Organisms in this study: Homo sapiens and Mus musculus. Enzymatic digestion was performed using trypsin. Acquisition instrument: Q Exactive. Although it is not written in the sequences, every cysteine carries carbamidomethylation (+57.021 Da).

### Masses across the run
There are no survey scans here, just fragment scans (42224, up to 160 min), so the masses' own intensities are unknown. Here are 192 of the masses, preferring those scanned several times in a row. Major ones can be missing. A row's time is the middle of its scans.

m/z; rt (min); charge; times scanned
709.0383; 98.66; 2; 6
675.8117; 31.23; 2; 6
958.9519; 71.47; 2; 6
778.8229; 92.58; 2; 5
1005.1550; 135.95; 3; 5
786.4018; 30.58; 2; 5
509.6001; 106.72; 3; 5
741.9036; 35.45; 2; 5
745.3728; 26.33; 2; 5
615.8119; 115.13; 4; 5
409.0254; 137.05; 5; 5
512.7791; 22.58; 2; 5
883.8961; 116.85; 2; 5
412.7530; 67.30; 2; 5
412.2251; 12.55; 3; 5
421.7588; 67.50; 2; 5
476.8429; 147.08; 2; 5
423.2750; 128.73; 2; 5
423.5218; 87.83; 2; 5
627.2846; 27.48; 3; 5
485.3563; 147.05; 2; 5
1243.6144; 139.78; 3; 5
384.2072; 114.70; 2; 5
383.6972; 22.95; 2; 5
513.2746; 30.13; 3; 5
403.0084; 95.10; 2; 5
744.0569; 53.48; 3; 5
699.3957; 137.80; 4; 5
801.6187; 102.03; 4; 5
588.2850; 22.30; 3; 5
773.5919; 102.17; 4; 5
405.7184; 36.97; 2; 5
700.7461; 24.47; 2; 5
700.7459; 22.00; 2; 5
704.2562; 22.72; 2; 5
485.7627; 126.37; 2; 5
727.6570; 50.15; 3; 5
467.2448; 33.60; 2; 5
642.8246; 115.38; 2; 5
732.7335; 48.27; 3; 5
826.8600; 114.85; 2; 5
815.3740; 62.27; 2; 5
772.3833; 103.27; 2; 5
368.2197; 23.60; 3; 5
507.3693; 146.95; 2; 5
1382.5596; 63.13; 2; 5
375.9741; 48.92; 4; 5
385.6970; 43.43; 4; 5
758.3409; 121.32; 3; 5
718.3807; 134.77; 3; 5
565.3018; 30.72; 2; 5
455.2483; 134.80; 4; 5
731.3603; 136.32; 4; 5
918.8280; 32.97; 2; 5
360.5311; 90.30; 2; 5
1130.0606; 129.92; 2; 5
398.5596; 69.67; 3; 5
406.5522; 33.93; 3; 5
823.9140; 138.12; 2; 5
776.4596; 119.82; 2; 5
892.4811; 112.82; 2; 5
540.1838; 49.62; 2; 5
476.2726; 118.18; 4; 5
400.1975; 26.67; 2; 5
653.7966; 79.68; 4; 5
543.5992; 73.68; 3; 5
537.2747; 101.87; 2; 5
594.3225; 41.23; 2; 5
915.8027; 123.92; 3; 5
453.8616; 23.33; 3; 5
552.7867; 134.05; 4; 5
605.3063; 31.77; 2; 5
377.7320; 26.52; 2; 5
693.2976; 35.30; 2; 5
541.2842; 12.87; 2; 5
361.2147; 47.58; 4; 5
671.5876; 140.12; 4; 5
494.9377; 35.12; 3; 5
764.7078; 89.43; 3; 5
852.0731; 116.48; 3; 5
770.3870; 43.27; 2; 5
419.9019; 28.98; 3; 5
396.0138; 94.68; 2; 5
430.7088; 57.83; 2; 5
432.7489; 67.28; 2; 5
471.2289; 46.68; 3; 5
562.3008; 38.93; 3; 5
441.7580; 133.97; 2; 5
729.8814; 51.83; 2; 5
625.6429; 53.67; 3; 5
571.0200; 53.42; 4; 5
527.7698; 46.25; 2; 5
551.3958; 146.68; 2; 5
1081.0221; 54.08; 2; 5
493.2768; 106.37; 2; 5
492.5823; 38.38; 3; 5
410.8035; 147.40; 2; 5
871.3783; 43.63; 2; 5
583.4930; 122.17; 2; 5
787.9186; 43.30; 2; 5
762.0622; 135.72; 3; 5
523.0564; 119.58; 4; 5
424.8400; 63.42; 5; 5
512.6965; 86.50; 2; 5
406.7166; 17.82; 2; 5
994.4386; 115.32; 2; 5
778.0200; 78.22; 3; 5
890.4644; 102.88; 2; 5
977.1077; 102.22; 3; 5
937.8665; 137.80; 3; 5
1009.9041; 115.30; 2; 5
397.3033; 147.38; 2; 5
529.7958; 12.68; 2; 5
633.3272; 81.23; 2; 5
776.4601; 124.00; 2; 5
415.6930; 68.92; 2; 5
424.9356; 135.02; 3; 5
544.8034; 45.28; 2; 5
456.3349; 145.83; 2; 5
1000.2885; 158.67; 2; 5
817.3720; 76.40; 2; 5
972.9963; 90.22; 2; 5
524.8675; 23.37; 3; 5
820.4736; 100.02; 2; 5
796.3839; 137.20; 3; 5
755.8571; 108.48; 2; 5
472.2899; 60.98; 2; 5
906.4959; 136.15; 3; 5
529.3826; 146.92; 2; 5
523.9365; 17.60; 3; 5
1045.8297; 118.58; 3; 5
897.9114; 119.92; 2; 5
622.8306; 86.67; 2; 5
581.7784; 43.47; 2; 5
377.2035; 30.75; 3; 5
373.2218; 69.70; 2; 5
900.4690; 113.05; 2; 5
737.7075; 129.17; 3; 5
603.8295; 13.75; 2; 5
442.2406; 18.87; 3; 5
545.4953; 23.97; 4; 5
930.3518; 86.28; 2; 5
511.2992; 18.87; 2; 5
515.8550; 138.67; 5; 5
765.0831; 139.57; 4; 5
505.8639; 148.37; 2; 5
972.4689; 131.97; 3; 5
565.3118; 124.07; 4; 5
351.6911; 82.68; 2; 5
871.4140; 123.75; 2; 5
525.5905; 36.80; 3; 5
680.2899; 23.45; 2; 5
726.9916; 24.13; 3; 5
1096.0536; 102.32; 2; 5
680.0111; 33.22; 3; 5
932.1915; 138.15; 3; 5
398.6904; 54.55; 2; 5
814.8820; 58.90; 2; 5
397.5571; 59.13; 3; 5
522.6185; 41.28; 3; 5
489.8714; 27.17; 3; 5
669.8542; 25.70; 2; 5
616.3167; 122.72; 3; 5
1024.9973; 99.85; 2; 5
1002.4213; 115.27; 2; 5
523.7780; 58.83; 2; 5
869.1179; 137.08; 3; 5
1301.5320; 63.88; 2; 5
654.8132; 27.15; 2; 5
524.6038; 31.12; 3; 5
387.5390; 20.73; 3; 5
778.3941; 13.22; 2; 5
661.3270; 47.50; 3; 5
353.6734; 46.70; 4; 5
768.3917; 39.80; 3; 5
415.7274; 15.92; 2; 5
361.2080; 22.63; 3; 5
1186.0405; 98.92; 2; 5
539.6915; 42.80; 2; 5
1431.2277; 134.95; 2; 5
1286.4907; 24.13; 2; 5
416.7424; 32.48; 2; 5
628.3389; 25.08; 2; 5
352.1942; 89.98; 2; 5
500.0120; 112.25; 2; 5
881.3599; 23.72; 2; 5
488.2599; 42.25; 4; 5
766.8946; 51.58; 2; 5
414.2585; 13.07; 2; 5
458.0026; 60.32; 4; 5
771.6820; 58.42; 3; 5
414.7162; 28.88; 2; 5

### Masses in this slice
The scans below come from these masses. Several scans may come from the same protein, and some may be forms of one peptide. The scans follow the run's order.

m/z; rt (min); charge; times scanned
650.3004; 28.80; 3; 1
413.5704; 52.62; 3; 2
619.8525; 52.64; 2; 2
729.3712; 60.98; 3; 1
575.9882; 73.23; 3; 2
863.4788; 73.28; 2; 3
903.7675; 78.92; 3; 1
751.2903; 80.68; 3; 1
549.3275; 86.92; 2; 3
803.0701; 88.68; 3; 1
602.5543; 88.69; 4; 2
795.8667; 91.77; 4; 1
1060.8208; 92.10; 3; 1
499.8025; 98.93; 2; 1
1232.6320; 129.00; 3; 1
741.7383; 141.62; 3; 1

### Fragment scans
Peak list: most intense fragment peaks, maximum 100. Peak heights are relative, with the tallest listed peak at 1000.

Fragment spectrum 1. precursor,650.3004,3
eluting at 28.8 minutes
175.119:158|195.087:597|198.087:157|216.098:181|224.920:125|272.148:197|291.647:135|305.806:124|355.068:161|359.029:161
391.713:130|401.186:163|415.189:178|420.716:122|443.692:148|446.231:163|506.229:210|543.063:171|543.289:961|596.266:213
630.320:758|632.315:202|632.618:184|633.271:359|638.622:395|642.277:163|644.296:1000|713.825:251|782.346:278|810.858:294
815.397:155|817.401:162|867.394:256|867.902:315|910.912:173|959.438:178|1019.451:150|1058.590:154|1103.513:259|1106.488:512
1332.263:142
Matches:
  QSLGHGQ(deam)HGSGSGQSPSPSR - highly likely, 95%
Peak labels: 644.296 -> p-H2O+++; 543.289 -> y5+; 630.320 -> y6+; 195.087 -> internal-GH; 867.902 -> y18++ isotope; 810.858 -> y17++; 782.346 -> y16++; 1103.513 -> y12+; 867.394 -> y18++; 713.825 -> y15++; 596.266 -> b13++; 506.229 -> b5-NH3+; 272.148 -> y5++; 216.098 -> b2+; 415.189 -> b8-NH3++; 959.438 -> y10+; 910.912 -> y19++; 446.231 -> y4+; 175.119 -> y1+; 198.087 -> b2-H2O+; 815.397 -> y8+; 443.692 -> b9-NH3++

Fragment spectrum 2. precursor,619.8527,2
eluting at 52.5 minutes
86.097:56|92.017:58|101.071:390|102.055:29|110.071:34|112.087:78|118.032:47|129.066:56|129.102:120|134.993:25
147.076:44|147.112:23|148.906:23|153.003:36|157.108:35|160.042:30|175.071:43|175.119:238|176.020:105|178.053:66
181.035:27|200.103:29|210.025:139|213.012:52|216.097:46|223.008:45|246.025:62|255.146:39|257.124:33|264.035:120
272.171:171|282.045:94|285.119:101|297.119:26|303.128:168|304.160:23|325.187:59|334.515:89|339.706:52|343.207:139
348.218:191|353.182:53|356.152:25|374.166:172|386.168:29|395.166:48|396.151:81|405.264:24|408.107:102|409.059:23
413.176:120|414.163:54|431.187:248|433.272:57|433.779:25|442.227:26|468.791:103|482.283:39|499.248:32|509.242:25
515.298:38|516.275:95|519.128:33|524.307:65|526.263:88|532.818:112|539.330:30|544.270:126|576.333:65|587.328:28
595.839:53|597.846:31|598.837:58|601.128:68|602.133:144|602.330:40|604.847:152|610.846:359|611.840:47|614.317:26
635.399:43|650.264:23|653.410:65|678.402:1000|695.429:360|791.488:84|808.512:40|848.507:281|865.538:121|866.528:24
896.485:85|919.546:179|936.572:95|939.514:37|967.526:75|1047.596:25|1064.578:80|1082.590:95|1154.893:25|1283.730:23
Matches:
  SSQAGIPVRAPR - almost certain, 99%
Peak labels: 678.402 -> y6-NH3+; 101.071 -> imm Q; 695.429 -> y6+; 610.846 -> p-H2O++; 848.507 -> y8-NH3+; 431.187 -> b5+; 175.119 -> y1+; 348.218 -> y6++; 919.546 -> y9-NH3+; 374.166 -> b4+; 272.171 -> y2+; 303.128 -> b3+; 343.207 -> y3+; 544.270 -> b6+; 865.538 -> y8+; 413.176 -> b5-H2O+; 532.818 -> y10++; 468.791 -> y9++; 285.119 -> b3-H2O+; 936.572 -> y9+; 516.275 -> a6+; 526.263 -> b6-H2O+; 896.485 -> b9+; 791.488 -> y7-NH3+; 1064.578 -> b11+; 112.087 -> imm R-NH3; 967.526 -> b10+; 524.307 -> y10-NH3++; 576.333 -> y11++; 433.272 -> y8++; 86.097 -> imm L/I; 129.066 -> internal-AG; 414.163 -> b5-NH3+; 339.706 -> y6-NH3++; 216.097 -> internal-SQ; 147.076 -> a2+; 175.071 -> b2+; 808.512 -> y7+; 255.146 -> y2-NH3+; 482.283 -> y4-NH3+; 157.108 -> y1-H2O+; 257.124 -> internal-QAG; 200.103 -> internal-QA; 356.152 -> b4-H2O+; 1047.596 -> y10-NH3+

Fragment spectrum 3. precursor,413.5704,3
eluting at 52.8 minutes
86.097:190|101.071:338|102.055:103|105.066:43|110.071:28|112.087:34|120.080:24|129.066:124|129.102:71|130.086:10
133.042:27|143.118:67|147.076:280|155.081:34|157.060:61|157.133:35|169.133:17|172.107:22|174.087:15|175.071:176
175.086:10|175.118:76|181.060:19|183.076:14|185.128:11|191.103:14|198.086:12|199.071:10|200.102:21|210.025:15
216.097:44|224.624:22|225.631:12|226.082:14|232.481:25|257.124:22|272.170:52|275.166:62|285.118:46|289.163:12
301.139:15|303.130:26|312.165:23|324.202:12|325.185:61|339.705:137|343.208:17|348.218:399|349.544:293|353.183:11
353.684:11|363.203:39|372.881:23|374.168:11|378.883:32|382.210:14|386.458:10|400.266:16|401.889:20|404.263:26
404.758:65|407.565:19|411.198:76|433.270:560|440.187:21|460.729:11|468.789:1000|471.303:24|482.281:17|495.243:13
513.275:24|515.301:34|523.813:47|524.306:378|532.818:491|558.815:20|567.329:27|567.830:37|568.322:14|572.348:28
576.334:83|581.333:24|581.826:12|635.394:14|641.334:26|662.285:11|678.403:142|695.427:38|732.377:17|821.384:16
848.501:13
Same neutral mass as scan 2, in a different charge state and at about the same time. Recurring here: scan 2's y2+, y3+, y6+, y6++, y8++, y9++, y10++ and y11++.
Matches:
  SSQAGIPVRAPR - almost certain, 99%
Peak labels: 468.789 -> y9++; 433.270 -> y8++; 532.818 -> y10++; 348.218 -> y6++; 524.306 -> y10-NH3++; 101.071 -> imm Q; 147.076 -> a2+; 86.097 -> imm L/I; 175.071 -> b2+; 678.403 -> y6-NH3+; 339.705 -> y6-NH3++; 129.066 -> internal-AG; 576.334 -> y11++; 175.118 -> y1+; 404.758 -> y7++; 157.060 -> b2-H2O+; 272.170 -> y2+; 285.118 -> b3-H2O+; 216.097 -> internal-SQ; 695.427 -> y6+; 567.830 -> y11-H2O++ isotope; 112.087 -> imm R-NH3; 567.329 -> y11-H2O++; 303.130 -> b3+; 172.107 -> y3++; 257.124 -> internal-QAG; 200.102 -> internal-QA; 407.565 -> p-H2O+++; 482.281 -> y4-NH3+; 343.208 -> y3+; 848.501 -> y8-NH3+; 198.086 -> internal-SQ-H2O; 374.168 -> b4+

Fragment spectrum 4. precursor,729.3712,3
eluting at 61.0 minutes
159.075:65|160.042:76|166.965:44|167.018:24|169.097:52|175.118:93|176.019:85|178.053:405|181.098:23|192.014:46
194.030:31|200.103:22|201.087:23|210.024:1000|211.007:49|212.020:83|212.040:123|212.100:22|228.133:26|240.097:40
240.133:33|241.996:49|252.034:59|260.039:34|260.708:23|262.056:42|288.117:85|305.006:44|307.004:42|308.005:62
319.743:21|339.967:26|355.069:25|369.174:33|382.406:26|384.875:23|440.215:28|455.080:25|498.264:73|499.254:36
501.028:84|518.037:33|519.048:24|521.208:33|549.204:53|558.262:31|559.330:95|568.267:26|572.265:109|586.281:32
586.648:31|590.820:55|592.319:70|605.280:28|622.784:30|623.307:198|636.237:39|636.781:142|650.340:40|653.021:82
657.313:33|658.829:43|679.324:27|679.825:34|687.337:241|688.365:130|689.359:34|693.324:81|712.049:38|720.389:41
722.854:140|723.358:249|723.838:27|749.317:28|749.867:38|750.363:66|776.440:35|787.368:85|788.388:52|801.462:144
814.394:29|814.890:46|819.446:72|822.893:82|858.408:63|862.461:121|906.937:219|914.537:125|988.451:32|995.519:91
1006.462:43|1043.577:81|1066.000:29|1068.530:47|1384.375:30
Matches:
  (pyro)-QQGDHSLKEHELLEQQKR - almost certain, 99%
Peak labels: 723.358 -> p-H2O+++; 801.462 -> y6+; 636.781 -> b11++; 688.365 -> y5+; 914.537 -> y7+; 572.265 -> b10++; 559.330 -> y4+; 175.118 -> y1+; 693.324 -> b12++; 1043.577 -> y8+; 819.446 -> y13++; 750.363 -> b13++ isotope; 590.820 -> y9++; 549.204 -> b5+; 814.890 -> b14++ isotope; 1006.462 -> b9+; 240.097 -> b2+; 636.237 -> b6+; 749.867 -> b13++; 521.208 -> a5+; 988.451 -> b9-H2O+; 814.394 -> b14++; 749.317 -> b7+; 212.100 -> a2+

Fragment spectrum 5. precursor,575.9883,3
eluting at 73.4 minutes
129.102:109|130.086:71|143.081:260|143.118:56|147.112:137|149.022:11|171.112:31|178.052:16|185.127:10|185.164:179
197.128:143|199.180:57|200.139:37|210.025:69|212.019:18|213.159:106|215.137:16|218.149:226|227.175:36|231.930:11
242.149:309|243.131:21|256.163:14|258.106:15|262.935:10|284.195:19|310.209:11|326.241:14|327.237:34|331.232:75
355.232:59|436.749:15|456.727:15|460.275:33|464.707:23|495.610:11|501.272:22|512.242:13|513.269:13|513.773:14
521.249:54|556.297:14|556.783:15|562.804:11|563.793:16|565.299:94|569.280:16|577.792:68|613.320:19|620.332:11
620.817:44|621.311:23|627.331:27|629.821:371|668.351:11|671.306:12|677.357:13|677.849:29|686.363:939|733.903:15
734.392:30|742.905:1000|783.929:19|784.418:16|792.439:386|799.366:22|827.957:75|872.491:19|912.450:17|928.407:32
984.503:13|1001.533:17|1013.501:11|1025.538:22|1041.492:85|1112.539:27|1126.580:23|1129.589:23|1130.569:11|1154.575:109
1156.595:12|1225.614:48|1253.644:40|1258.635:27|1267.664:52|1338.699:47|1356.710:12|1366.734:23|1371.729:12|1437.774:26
Matches:
  AAVLLEQERQQEIAK - almost certain, 99%
Peak labels: 742.905 -> y12++; 686.363 -> y11++; 792.439 -> y13++; 629.821 -> y10++; 242.149 -> b3+; 143.081 -> b2+; 218.149 -> y2+; 185.164 -> internal-VL-CO; 147.112 -> y1+; 129.102 -> y1-H2O+; 213.159 -> internal-VL; 565.299 -> y9++; 331.232 -> y3+; 827.957 -> y14++; 130.086 -> y1-NH3+; 355.232 -> b4+; 199.180 -> internal-LL-CO; 143.118 -> internal-AV-CO; 620.817 -> y10-H2O++; 200.139 -> y2-H2O+; 227.175 -> internal-LL; 327.237 -> a4+; 460.275 -> y4+; 171.112 -> internal-AV; 734.392 -> y12-NH3++; 677.849 -> y11-NH3++; 1258.635 -> y10+; 1129.589 -> y9+; 621.311 -> y10-NH3++; 501.272 -> y8++; 243.131 -> internal-LE; 284.195 -> internal-AVL; 783.929 -> y13-NH3++; 872.491 -> y7+; 1001.533 -> y8+; 215.137 -> internal-LE-CO; 733.903 -> y12-H2O++; 258.106 -> internal-EQ; 436.749 -> y7++; 556.783 -> y9-NH3++; 326.241 -> internal-VLL; 556.297 -> y9-H2O++; 984.503 -> y8-NH3+; 677.357 -> y11-H2O++; 1371.729 -> y11+; 185.127 -> internal-IA

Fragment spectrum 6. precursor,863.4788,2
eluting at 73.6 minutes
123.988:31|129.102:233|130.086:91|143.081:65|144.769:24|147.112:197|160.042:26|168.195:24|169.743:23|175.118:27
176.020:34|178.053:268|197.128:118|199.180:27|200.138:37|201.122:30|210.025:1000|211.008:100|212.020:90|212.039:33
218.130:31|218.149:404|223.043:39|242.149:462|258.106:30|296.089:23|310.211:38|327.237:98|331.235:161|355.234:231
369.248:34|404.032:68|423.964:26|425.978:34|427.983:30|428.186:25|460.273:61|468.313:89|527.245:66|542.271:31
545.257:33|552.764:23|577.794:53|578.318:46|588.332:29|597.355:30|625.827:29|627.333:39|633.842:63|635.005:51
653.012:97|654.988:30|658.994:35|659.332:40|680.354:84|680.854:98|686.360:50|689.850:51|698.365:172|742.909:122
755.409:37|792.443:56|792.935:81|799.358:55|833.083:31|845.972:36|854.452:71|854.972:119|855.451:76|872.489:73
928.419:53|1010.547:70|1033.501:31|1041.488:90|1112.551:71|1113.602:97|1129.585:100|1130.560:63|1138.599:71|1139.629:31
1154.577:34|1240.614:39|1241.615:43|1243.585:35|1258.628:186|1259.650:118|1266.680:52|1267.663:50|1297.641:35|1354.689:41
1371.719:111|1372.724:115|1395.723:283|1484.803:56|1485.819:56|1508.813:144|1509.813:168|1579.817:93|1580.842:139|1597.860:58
The same neutral mass as scan 5, in a different charge state and at about the same time. Shared peaks include that scan's y4+, y7+, y9+, y10+, y11+, y11++, y12++ and y13++.
Matches:
  AAVLLEQERQQEIAK - almost certain, 99%
Peak labels: 242.149 -> b3+; 218.149 -> y2+; 1395.723 -> b12+; 129.102 -> y1-H2O+; 355.234 -> b4+; 147.112 -> y1+; 1258.628 -> y10+; 698.365 -> b12++; 1509.813 -> b13+ isotope; 331.235 -> y3+; 1508.813 -> b13+; 742.909 -> y12++; 854.972 -> p-NH3++; 1372.724 -> y11+ isotope; 1371.719 -> y11+; 1129.585 -> y9+; 327.237 -> a4+; 1579.817 -> b14+; 130.086 -> y1-NH3+; 468.313 -> b5+; 855.451 -> b8+ isotope; 872.489 -> y7+; 1138.599 -> b10+; 1112.551 -> y9-NH3+; 854.452 -> b8+; 1010.547 -> b9+; 143.081 -> b2+; 633.842 -> b11++; 460.273 -> y4+; 1485.819 -> y12+ isotope; 792.443 -> y13++; 1484.803 -> y12+; 1266.680 -> b11+; 689.850 -> b12-NH3++; 686.360 -> y11++; 1241.615 -> y10-NH3+; 1354.689 -> y11-NH3+; 1240.614 -> y10-H2O+; 200.138 -> y2-H2O+; 542.271 -> internal-QERQ; 258.106 -> internal-EQ; 201.122 -> y2-NH3+; 597.355 -> b6+; 588.332 -> y5+

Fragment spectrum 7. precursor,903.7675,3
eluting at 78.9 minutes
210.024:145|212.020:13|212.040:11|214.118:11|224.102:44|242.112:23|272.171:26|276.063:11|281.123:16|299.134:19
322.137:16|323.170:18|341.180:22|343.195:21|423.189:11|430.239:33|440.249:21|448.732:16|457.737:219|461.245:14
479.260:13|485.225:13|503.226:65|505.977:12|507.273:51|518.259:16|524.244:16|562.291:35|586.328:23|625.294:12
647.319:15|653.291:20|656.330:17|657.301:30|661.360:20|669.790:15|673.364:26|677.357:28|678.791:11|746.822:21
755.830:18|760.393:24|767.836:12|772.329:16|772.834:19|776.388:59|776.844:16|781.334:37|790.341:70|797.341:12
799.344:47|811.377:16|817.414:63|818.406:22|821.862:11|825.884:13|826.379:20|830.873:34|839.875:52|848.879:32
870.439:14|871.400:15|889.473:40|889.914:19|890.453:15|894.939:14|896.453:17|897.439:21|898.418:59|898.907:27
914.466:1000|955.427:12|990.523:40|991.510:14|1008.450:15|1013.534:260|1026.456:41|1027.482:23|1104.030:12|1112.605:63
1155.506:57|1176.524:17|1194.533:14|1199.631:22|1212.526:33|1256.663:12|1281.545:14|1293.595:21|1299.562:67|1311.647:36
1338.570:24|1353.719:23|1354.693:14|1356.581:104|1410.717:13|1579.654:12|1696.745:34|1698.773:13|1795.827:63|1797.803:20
Matches:
  KVDCPGPGSGAEGSGPGSVVPGSSGVGTPR - almost certain, 99%
Peak labels: 914.466 -> y10+; 1013.534 -> y11+; 457.737 -> y10++; 1356.581 -> b15+; 790.341 -> b18-H2O++; 1299.562 -> b14+; 503.226 -> b4+; 1795.827 -> b20+; 1112.605 -> y12+; 817.414 -> y9+; 898.418 -> b9+; 1155.506 -> b12+; 839.875 -> b19-H2O++; 507.273 -> y11++; 799.344 -> b18++; 224.102 -> internal-PGS-H2O; 1026.456 -> b11+; 1696.745 -> b19+; 1212.526 -> b13+; 430.239 -> y4+; 848.879 -> b19++; 657.301 -> b6+; 677.357 -> y15++; 673.364 -> y7+; 272.171 -> y2+; 760.393 -> y8+; 1338.570 -> b15-H2O+; 586.328 -> y6+; 1353.719 -> y15+; 242.112 -> internal-PGS; 1199.631 -> y13+; 341.180 -> internal-PGSV; 897.439 -> y10-NH3+; 440.249 -> internal-PGSVV; 343.195 -> b3+; 746.822 -> b17-H2O++; 299.134 -> internal-GPGS; 889.914 -> b20-NH3++; 755.830 -> b17++; 896.453 -> y10-H2O+; 656.330 -> y7-NH3+; 448.732 -> y10-H2O++; 811.377 -> b8+; 669.790 -> b15-H2O++; 1008.450 -> b11-H2O+; 1281.545 -> b14-H2O+; 1194.533 -> b13-H2O+; 1410.717 -> y16+; 1256.663 -> y14+; 1104.030 -> y26++; 1579.654 -> b18-H2O+; 955.427 -> b10+; 276.063 -> internal-DC; 678.791 -> b15++; 214.118 -> internal-GVG

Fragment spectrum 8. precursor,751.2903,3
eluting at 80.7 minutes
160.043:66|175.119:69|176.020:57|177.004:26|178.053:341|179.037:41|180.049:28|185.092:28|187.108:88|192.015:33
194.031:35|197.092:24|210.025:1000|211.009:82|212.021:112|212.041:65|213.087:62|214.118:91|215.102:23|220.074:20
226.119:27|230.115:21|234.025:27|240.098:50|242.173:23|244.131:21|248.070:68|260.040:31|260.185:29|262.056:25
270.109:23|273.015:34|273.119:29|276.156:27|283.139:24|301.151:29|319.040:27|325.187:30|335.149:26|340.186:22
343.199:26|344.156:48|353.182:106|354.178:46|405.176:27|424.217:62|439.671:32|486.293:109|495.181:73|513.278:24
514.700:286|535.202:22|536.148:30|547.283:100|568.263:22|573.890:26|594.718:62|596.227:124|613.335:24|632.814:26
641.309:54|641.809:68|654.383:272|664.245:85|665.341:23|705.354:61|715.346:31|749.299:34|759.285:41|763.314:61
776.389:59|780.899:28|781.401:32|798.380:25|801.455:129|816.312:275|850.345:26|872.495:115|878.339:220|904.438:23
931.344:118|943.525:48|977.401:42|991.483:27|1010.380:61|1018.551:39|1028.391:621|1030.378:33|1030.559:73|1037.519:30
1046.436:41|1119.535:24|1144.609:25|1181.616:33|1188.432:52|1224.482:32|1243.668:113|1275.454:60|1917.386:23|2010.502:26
Matches:
  DVKCDMEVSCPDGYTCCR - almost certain, 99%
Peak labels: 1028.391 -> y8+; 514.700 -> y8++; 816.312 -> y6+; 878.339 -> b7+; 596.227 -> y4+; 931.344 -> y7+; 187.108 -> a2+; 495.181 -> y3+; 175.119 -> y1+; 594.718 -> y9++; 1010.380 -> y8-H2O+; 1275.454 -> y10+; 1188.432 -> y9+; 977.401 -> b8+; 1046.436 -> b9-H2O+; 759.285 -> y5+; 749.299 -> b6+; 1030.378 -> b17-H2O++; 439.671 -> b7++; 1224.482 -> b10+; 325.187 -> b3-H2O+; 536.148 -> internal-CDME; 343.199 -> b3+; 335.149 -> y2+; 850.345 -> a7+; 197.092 -> b2-H2O+; 270.109 -> internal-PDG; 215.102 -> b2+; 535.202 -> internal-KCDM

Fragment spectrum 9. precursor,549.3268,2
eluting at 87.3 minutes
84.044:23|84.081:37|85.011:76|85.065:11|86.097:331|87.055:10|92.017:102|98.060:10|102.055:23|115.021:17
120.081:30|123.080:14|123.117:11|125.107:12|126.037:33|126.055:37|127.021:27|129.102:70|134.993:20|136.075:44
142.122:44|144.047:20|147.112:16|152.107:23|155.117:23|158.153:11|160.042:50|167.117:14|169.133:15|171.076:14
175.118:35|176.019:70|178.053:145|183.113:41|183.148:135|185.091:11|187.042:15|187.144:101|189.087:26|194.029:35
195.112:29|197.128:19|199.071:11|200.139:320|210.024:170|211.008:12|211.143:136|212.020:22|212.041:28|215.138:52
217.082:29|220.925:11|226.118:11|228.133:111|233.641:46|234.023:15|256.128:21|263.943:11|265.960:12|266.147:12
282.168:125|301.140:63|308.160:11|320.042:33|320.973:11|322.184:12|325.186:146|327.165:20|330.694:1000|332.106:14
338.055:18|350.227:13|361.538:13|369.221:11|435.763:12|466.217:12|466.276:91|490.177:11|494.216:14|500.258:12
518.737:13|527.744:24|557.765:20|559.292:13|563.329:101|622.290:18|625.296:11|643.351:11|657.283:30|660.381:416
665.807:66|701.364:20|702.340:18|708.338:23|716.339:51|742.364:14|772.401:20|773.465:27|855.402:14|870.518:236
Matches:
  QVPVKKDQR - about even, 50%
Peak labels: 200.139 -> a2+; 870.518 -> y7+; 325.186 -> b3+; 228.133 -> b2+; 84.081 -> imm K-NH3; 175.118 -> y1+; 773.465 -> y6+; 84.044 -> imm Q-NH3; 435.763 -> y7++; 308.160 -> b3-NH3+

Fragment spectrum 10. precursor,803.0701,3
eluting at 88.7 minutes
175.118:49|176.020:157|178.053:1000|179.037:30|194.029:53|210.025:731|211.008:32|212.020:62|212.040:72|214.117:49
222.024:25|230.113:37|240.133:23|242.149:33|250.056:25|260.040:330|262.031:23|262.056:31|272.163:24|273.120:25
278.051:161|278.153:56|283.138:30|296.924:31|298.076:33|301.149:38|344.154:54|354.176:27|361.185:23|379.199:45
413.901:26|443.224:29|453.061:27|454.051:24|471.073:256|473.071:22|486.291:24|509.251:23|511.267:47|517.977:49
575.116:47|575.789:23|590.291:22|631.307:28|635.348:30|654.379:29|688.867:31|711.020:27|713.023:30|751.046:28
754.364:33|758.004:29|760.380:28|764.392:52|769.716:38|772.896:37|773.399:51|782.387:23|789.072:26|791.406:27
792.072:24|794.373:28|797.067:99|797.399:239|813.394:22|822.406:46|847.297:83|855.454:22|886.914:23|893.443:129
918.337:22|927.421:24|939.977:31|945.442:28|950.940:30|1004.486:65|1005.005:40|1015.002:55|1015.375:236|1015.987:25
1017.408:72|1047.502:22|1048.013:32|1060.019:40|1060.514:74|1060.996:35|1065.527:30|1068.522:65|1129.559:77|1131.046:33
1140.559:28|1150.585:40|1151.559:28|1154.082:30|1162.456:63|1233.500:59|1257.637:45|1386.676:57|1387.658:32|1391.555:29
Matches:
  TGIQEMREALQEKEEQKTMK - almost certain, 99%
Peak labels: 797.399 -> p-NH3+++; 893.443 -> y7+; 797.067 -> p-H2O+++; 1129.559 -> b10+; 1060.514 -> y17-NH3++ isotope; 1004.486 -> y16++; 1068.522 -> y17++; 1386.676 -> b12+; 278.153 -> y2+; 1015.002 -> b17++; 764.392 -> y6+; 511.267 -> y8++; 822.406 -> b14++; 1257.637 -> b11+; 379.199 -> y3+; 1150.585 -> y9+; 1060.019 -> y17-NH3++; 1131.046 -> b19++; 939.977 -> y15++; 950.940 -> b16++; 1065.527 -> b18++; 635.348 -> y5+; 945.442 -> b8+; 631.307 -> y10-NH3++; 927.421 -> b8-H2O+; 272.163 -> b3+; 575.789 -> y9++; 886.914 -> b15++; 361.185 -> y3-H2O+; 813.394 -> b14-H2O++

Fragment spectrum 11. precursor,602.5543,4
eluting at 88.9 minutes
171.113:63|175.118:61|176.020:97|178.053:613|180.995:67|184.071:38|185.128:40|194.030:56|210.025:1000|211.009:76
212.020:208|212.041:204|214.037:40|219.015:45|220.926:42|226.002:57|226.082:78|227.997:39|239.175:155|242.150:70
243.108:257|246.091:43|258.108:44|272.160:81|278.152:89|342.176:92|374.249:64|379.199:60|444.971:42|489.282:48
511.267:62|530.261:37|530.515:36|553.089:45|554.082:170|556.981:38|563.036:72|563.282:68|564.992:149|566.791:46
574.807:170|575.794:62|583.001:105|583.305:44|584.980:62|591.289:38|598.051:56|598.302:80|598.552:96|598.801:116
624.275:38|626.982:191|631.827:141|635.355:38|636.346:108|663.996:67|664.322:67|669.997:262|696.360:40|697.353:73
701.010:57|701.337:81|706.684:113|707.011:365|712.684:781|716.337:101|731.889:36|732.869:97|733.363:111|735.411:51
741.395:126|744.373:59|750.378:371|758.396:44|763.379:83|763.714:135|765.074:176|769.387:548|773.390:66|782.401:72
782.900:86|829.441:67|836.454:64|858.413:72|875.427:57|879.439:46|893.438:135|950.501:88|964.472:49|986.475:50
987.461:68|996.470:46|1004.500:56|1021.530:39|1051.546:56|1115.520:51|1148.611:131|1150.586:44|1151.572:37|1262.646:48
The same neutral mass as scan 10, in a different charge state and at about the same time. The peaks in common include that scan's y2+, y3+, y5+, y7+, y8++, y9+, y9++ and y16++.
Matches:
  TGIQEMREALQEKEEQKTMK - almost certain, 99%
Peak labels: 712.684 -> y17+++; 769.387 -> y19+++; 750.378 -> y18+++; 669.997 -> y16+++; 626.982 -> y15+++; 893.438 -> y7+; 598.801 -> p-NH3++++ 2nd isotope; 598.552 -> p-NH3++++ isotope; 278.152 -> y2+; 272.160 -> b3+; 598.302 -> p-NH3++++; 563.036 -> y18++++; 563.282 -> y18++++ isotope; 575.794 -> y9++; 511.267 -> y8++; 379.199 -> y3+; 875.427 -> y7-H2O+; 598.051 -> p-H2O++++; 1004.500 -> y16++; 489.282 -> y4-H2O+; 566.791 -> y9-H2O++; 583.305 -> y14+++; 1150.586 -> y9+; 696.360 -> y11++; 1021.530 -> y8+; 635.355 -> y5+; 731.889 -> y12++

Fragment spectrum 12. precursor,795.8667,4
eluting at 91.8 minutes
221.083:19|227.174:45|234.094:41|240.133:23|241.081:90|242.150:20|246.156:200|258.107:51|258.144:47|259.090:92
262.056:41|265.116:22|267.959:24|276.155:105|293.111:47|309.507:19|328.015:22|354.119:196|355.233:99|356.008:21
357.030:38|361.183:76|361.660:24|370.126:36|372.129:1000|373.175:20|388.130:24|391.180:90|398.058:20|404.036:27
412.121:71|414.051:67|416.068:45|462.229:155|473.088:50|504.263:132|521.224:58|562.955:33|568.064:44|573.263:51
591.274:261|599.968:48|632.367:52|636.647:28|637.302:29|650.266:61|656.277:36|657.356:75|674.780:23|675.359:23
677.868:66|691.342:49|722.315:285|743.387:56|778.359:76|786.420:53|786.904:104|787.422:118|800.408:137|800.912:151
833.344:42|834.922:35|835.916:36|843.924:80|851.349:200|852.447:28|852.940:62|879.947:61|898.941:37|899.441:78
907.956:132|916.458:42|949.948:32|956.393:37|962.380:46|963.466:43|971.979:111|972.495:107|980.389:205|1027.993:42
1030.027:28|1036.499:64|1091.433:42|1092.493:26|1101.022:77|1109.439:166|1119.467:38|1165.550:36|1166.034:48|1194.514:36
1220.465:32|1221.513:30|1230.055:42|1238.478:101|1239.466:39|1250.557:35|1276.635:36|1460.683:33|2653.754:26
Matches:
  ILQLKESRQEEMNSQQEEEEMETDAR - almost certain, 99%
Peak labels: 722.315 -> y6+; 591.274 -> y5+; 980.389 -> y8+; 246.156 -> y2+; 851.349 -> y7+; 1109.439 -> y9+; 462.229 -> y4+; 800.912 -> b13++ isotope; 800.408 -> b13++; 907.956 -> b15++; 971.979 -> b16++; 1238.478 -> y10+; 355.233 -> b3+; 259.090 -> internal-EE; 241.081 -> internal-EE-H2O; 843.924 -> b14++; 899.441 -> b15-NH3++; 1101.022 -> b18++; 361.183 -> y3+; 677.868 -> b11++; 1036.499 -> b17++; 743.387 -> b12++; 258.107 -> internal-QE; 573.263 -> y5-H2O+; 691.342 -> b17+++; 258.144 -> internal-KE; 962.380 -> y8-H2O+; 227.174 -> b2+; 963.466 -> b16-NH3++; 1027.993 -> b17-NH3++; 1230.055 -> b20++; 833.344 -> y7-H2O+; 1091.433 -> y9-H2O+; 898.941 -> b15-H2O++; 1165.550 -> b19++; 834.922 -> b14-H2O++; 562.955 -> b14+++; 1220.465 -> y10-H2O+; 361.660 -> y6++; 240.133 -> internal-KE-H2O; 242.150 -> internal-LQ

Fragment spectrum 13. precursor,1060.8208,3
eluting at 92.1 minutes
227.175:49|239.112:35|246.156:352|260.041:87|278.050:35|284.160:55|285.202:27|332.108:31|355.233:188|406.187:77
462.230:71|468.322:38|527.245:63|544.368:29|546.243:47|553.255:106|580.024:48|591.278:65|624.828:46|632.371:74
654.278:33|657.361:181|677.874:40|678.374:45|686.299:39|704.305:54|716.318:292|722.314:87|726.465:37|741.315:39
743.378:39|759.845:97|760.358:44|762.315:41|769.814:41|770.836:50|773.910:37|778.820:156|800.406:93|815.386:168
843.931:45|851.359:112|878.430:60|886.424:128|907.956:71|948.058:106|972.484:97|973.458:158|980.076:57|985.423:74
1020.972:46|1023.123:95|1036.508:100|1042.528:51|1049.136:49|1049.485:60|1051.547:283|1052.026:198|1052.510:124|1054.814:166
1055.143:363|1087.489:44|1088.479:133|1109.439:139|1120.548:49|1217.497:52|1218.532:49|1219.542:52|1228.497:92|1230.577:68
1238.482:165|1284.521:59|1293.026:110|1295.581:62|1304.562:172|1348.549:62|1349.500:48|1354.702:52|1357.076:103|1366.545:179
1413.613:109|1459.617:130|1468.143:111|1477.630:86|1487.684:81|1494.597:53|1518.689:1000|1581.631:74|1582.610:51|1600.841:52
Same neutral mass as scan 12, in a different charge state and at about the same time. Shared peaks include scan 12's b17++, y2+, y4+, y5+, y6+, y7+, y9+ and y10+.
Matches:
  ILQLKESRQEEMNSQQEEEEMETDAR - almost certain, 99%
Peak labels: 1055.143 -> p-NH3+++; 246.156 -> y2+; 355.233 -> b3+; 1366.545 -> y11+; 1054.814 -> p-H2O+++; 1238.482 -> y10+; 1109.439 -> y9+; 1459.617 -> b24-NH3++; 851.359 -> y7+; 1468.143 -> b24++; 1293.026 -> y21++; 1413.613 -> y23++; 1357.076 -> y22++; 1036.508 -> b17++; 1023.123 -> y25+++; 800.406 -> b13++; 1228.497 -> y20++; 722.314 -> y6+; 1477.630 -> y24++; 985.423 -> y24+++; 1581.631 -> y13+; 907.956 -> b15++; 462.230 -> y4+; 591.278 -> y5+; 1295.581 -> b21++; 1348.549 -> y11-H2O+; 1284.521 -> y21-NH3++; 704.305 -> y6-H2O+; 1494.597 -> y12+; 227.175 -> b2+; 1349.500 -> y11-NH3+; 678.374 -> b11++ isotope; 843.931 -> b14++; 677.874 -> b11++; 743.378 -> b12++; 468.322 -> b4+

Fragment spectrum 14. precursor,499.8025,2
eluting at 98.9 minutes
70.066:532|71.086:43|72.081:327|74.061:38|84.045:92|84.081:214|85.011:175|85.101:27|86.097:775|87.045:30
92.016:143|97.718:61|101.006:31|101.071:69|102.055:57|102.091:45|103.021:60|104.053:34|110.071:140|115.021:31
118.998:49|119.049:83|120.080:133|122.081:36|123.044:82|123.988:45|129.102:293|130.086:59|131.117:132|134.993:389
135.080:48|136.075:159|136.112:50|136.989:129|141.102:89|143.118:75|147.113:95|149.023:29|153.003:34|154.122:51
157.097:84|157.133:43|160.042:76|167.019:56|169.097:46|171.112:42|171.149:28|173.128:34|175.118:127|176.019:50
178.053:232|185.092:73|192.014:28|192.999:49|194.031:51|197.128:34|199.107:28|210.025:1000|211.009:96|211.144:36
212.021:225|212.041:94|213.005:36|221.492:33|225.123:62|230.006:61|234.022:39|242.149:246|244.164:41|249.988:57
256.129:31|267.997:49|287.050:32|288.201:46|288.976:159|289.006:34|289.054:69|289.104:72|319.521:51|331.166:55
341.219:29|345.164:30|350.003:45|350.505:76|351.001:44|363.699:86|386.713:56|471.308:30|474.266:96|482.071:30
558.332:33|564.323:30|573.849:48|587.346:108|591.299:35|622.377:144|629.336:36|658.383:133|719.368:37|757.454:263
Matches:
  LQVALGELR - more likely than not, 80%
Peak labels: 86.097 -> imm L/I; 72.081 -> imm V; 757.454 -> y7+; 242.149 -> b2+; 658.383 -> y6+; 175.118 -> y1+; 587.346 -> y5+; 474.266 -> y4+; 84.045 -> imm E-H2O; 101.071 -> imm Q; 225.123 -> b2-NH3+; 102.055 -> imm E; 288.201 -> y2+; 341.219 -> b3+

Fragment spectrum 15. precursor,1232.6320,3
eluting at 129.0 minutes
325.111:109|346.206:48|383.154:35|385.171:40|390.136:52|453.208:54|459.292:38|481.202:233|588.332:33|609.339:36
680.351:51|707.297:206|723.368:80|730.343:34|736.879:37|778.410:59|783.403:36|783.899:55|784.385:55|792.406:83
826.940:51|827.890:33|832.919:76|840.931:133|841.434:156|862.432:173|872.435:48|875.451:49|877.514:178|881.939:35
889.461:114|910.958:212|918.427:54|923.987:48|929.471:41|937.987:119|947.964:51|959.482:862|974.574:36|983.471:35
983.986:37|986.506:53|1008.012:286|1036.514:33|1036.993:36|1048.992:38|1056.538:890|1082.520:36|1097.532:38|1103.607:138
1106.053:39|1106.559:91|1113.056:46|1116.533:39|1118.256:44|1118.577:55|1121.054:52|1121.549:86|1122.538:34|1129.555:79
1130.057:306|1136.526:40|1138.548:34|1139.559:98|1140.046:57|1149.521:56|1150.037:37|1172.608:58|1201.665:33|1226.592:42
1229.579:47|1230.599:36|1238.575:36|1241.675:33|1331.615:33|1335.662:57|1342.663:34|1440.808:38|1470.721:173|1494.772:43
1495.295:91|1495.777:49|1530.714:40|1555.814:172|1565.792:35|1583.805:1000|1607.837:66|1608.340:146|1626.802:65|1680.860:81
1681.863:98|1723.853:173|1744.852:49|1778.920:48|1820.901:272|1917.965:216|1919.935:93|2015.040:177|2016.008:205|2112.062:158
Matches:
  (carb)-ATEHPEPPKAELQLPPPPPPGHYGAWAAQELQAK - about even, 40%
Peak labels: 1056.538 -> y20++; 959.482 -> y18++; 1008.012 -> y19++; 1820.901 -> y17+; 1917.965 -> y18+; 910.958 -> y17++; 2015.040 -> y19+; 1723.853 -> y16+; 862.432 -> y16++; 2112.062 -> y20+; 841.434 -> b15++; 1608.340 -> y30++ isotope; 1681.863 -> b15+; 832.919 -> b15-NH3++; 1607.837 -> y30++; 1626.802 -> y15+; 1172.608 -> y11+; 1335.662 -> y12+; 784.385 -> b14-NH3++; 783.899 -> b14-H2O++; 346.206 -> y3+; 1778.920 -> b16+; 1494.772 -> y28++; 929.471 -> b17-H2O++; 459.292 -> y4+; 736.879 -> y13++; 588.332 -> y5+

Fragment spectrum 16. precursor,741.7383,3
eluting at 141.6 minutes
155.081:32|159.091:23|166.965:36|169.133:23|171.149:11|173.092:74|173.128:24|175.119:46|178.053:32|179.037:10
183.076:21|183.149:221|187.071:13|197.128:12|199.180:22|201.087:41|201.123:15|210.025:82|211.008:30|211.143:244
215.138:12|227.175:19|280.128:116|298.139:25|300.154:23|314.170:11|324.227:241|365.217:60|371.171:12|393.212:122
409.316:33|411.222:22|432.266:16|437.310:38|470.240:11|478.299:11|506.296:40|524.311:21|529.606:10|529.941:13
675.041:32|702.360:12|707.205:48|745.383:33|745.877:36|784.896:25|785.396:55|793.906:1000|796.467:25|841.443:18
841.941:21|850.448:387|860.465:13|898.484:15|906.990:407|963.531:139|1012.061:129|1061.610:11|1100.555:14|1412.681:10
Matches:
  EAPLLLPSWVQELWETRR - almost certain, 99%
Peak labels: 793.906 -> y12++; 906.990 -> y14++; 850.448 -> y13++; 211.143 -> internal-PL; 324.227 -> internal-PLL; 183.149 -> internal-PL-CO; 963.531 -> y15++; 1012.061 -> y16++; 393.212 -> b4-H2O+; 280.128 -> b3-H2O+; 173.092 -> a2+; 785.396 -> y12-NH3++; 175.119 -> y1+; 201.087 -> b2+; 506.296 -> b5-H2O+; 437.310 -> internal-PLLL; 745.383 -> y11++; 675.041 -> y16+++; 784.896 -> y12-H2O++; 298.139 -> b3+; 159.091 -> imm W; 411.222 -> b4+; 199.180 -> internal-LL-CO; 183.076 -> b2-H2O+; 841.941 -> y13-NH3++; 524.311 -> b5+; 227.175 -> internal-LL; 841.443 -> y13-H2O++; 432.266 -> y3+; 898.484 -> y14-NH3++; 1100.555 -> y8-NH3+; 860.465 -> y6+; 371.171 -> internal-PSW; 470.240 -> internal-PSWV

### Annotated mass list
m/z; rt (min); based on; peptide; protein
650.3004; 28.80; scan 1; QSLGHGQ(deam)HGSGSGQSPSPSR; HRNR, a contaminant
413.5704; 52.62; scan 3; SSQAGIPVRAPR; NPW
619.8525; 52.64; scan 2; SSQAGIPVRAPR; NPW
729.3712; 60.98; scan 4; (pyro)-QQGDHSLKEHELLEQQKR; SF3B2
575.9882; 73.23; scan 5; AAVLLEQERQQEIAK; SF3B2
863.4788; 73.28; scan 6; AAVLLEQERQQEIAK; SF3B2
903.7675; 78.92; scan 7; KVDCPGPGSGAEGSGPGSVVPGSSGVGTPR; TAF4
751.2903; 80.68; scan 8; DVKCDMEVSCPDGYTCCR; GRN
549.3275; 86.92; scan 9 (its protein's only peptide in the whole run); QVPVKKDQR (uncertain); Tnn, if the peptide is right (rests on one peptide)
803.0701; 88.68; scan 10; TGIQEMREALQEKEEQKTMK; SF3B2
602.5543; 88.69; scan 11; TGIQEMREALQEKEEQKTMK; SF3B2
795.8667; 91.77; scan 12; ILQLKESRQEEMNSQQEEEEMETDAR; SF3B2
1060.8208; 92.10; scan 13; ILQLKESRQEEMNSQQEEEEMETDAR; SF3B2
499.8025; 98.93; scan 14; LQVALGELR (uncertain); TRIM21, if the peptide is right
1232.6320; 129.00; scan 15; (carb)-ATEHPEPPKAELQLPPPPPPGHYGAWAAQELQAK (only a guess); SF3B2, if the peptide is right
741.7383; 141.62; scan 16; EAPLLLPSWVQELWETRR; NPW

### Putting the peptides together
- Scans 2, 3 and 16: 2 peptides of Neuropeptide W (NPW, Q8N729). These scans cover residues 86-103 and 105-116 of its 165 residues.
- Scans 4, 5, 6, 10, 11, 12 and 13: 4 peptides of Splicing factor 3B subunit 2 (SF3B2, Q13435). These scans cover residues 166-198, 276-301 and 531-550 of its 895 residues. Scan 15 may belong here too.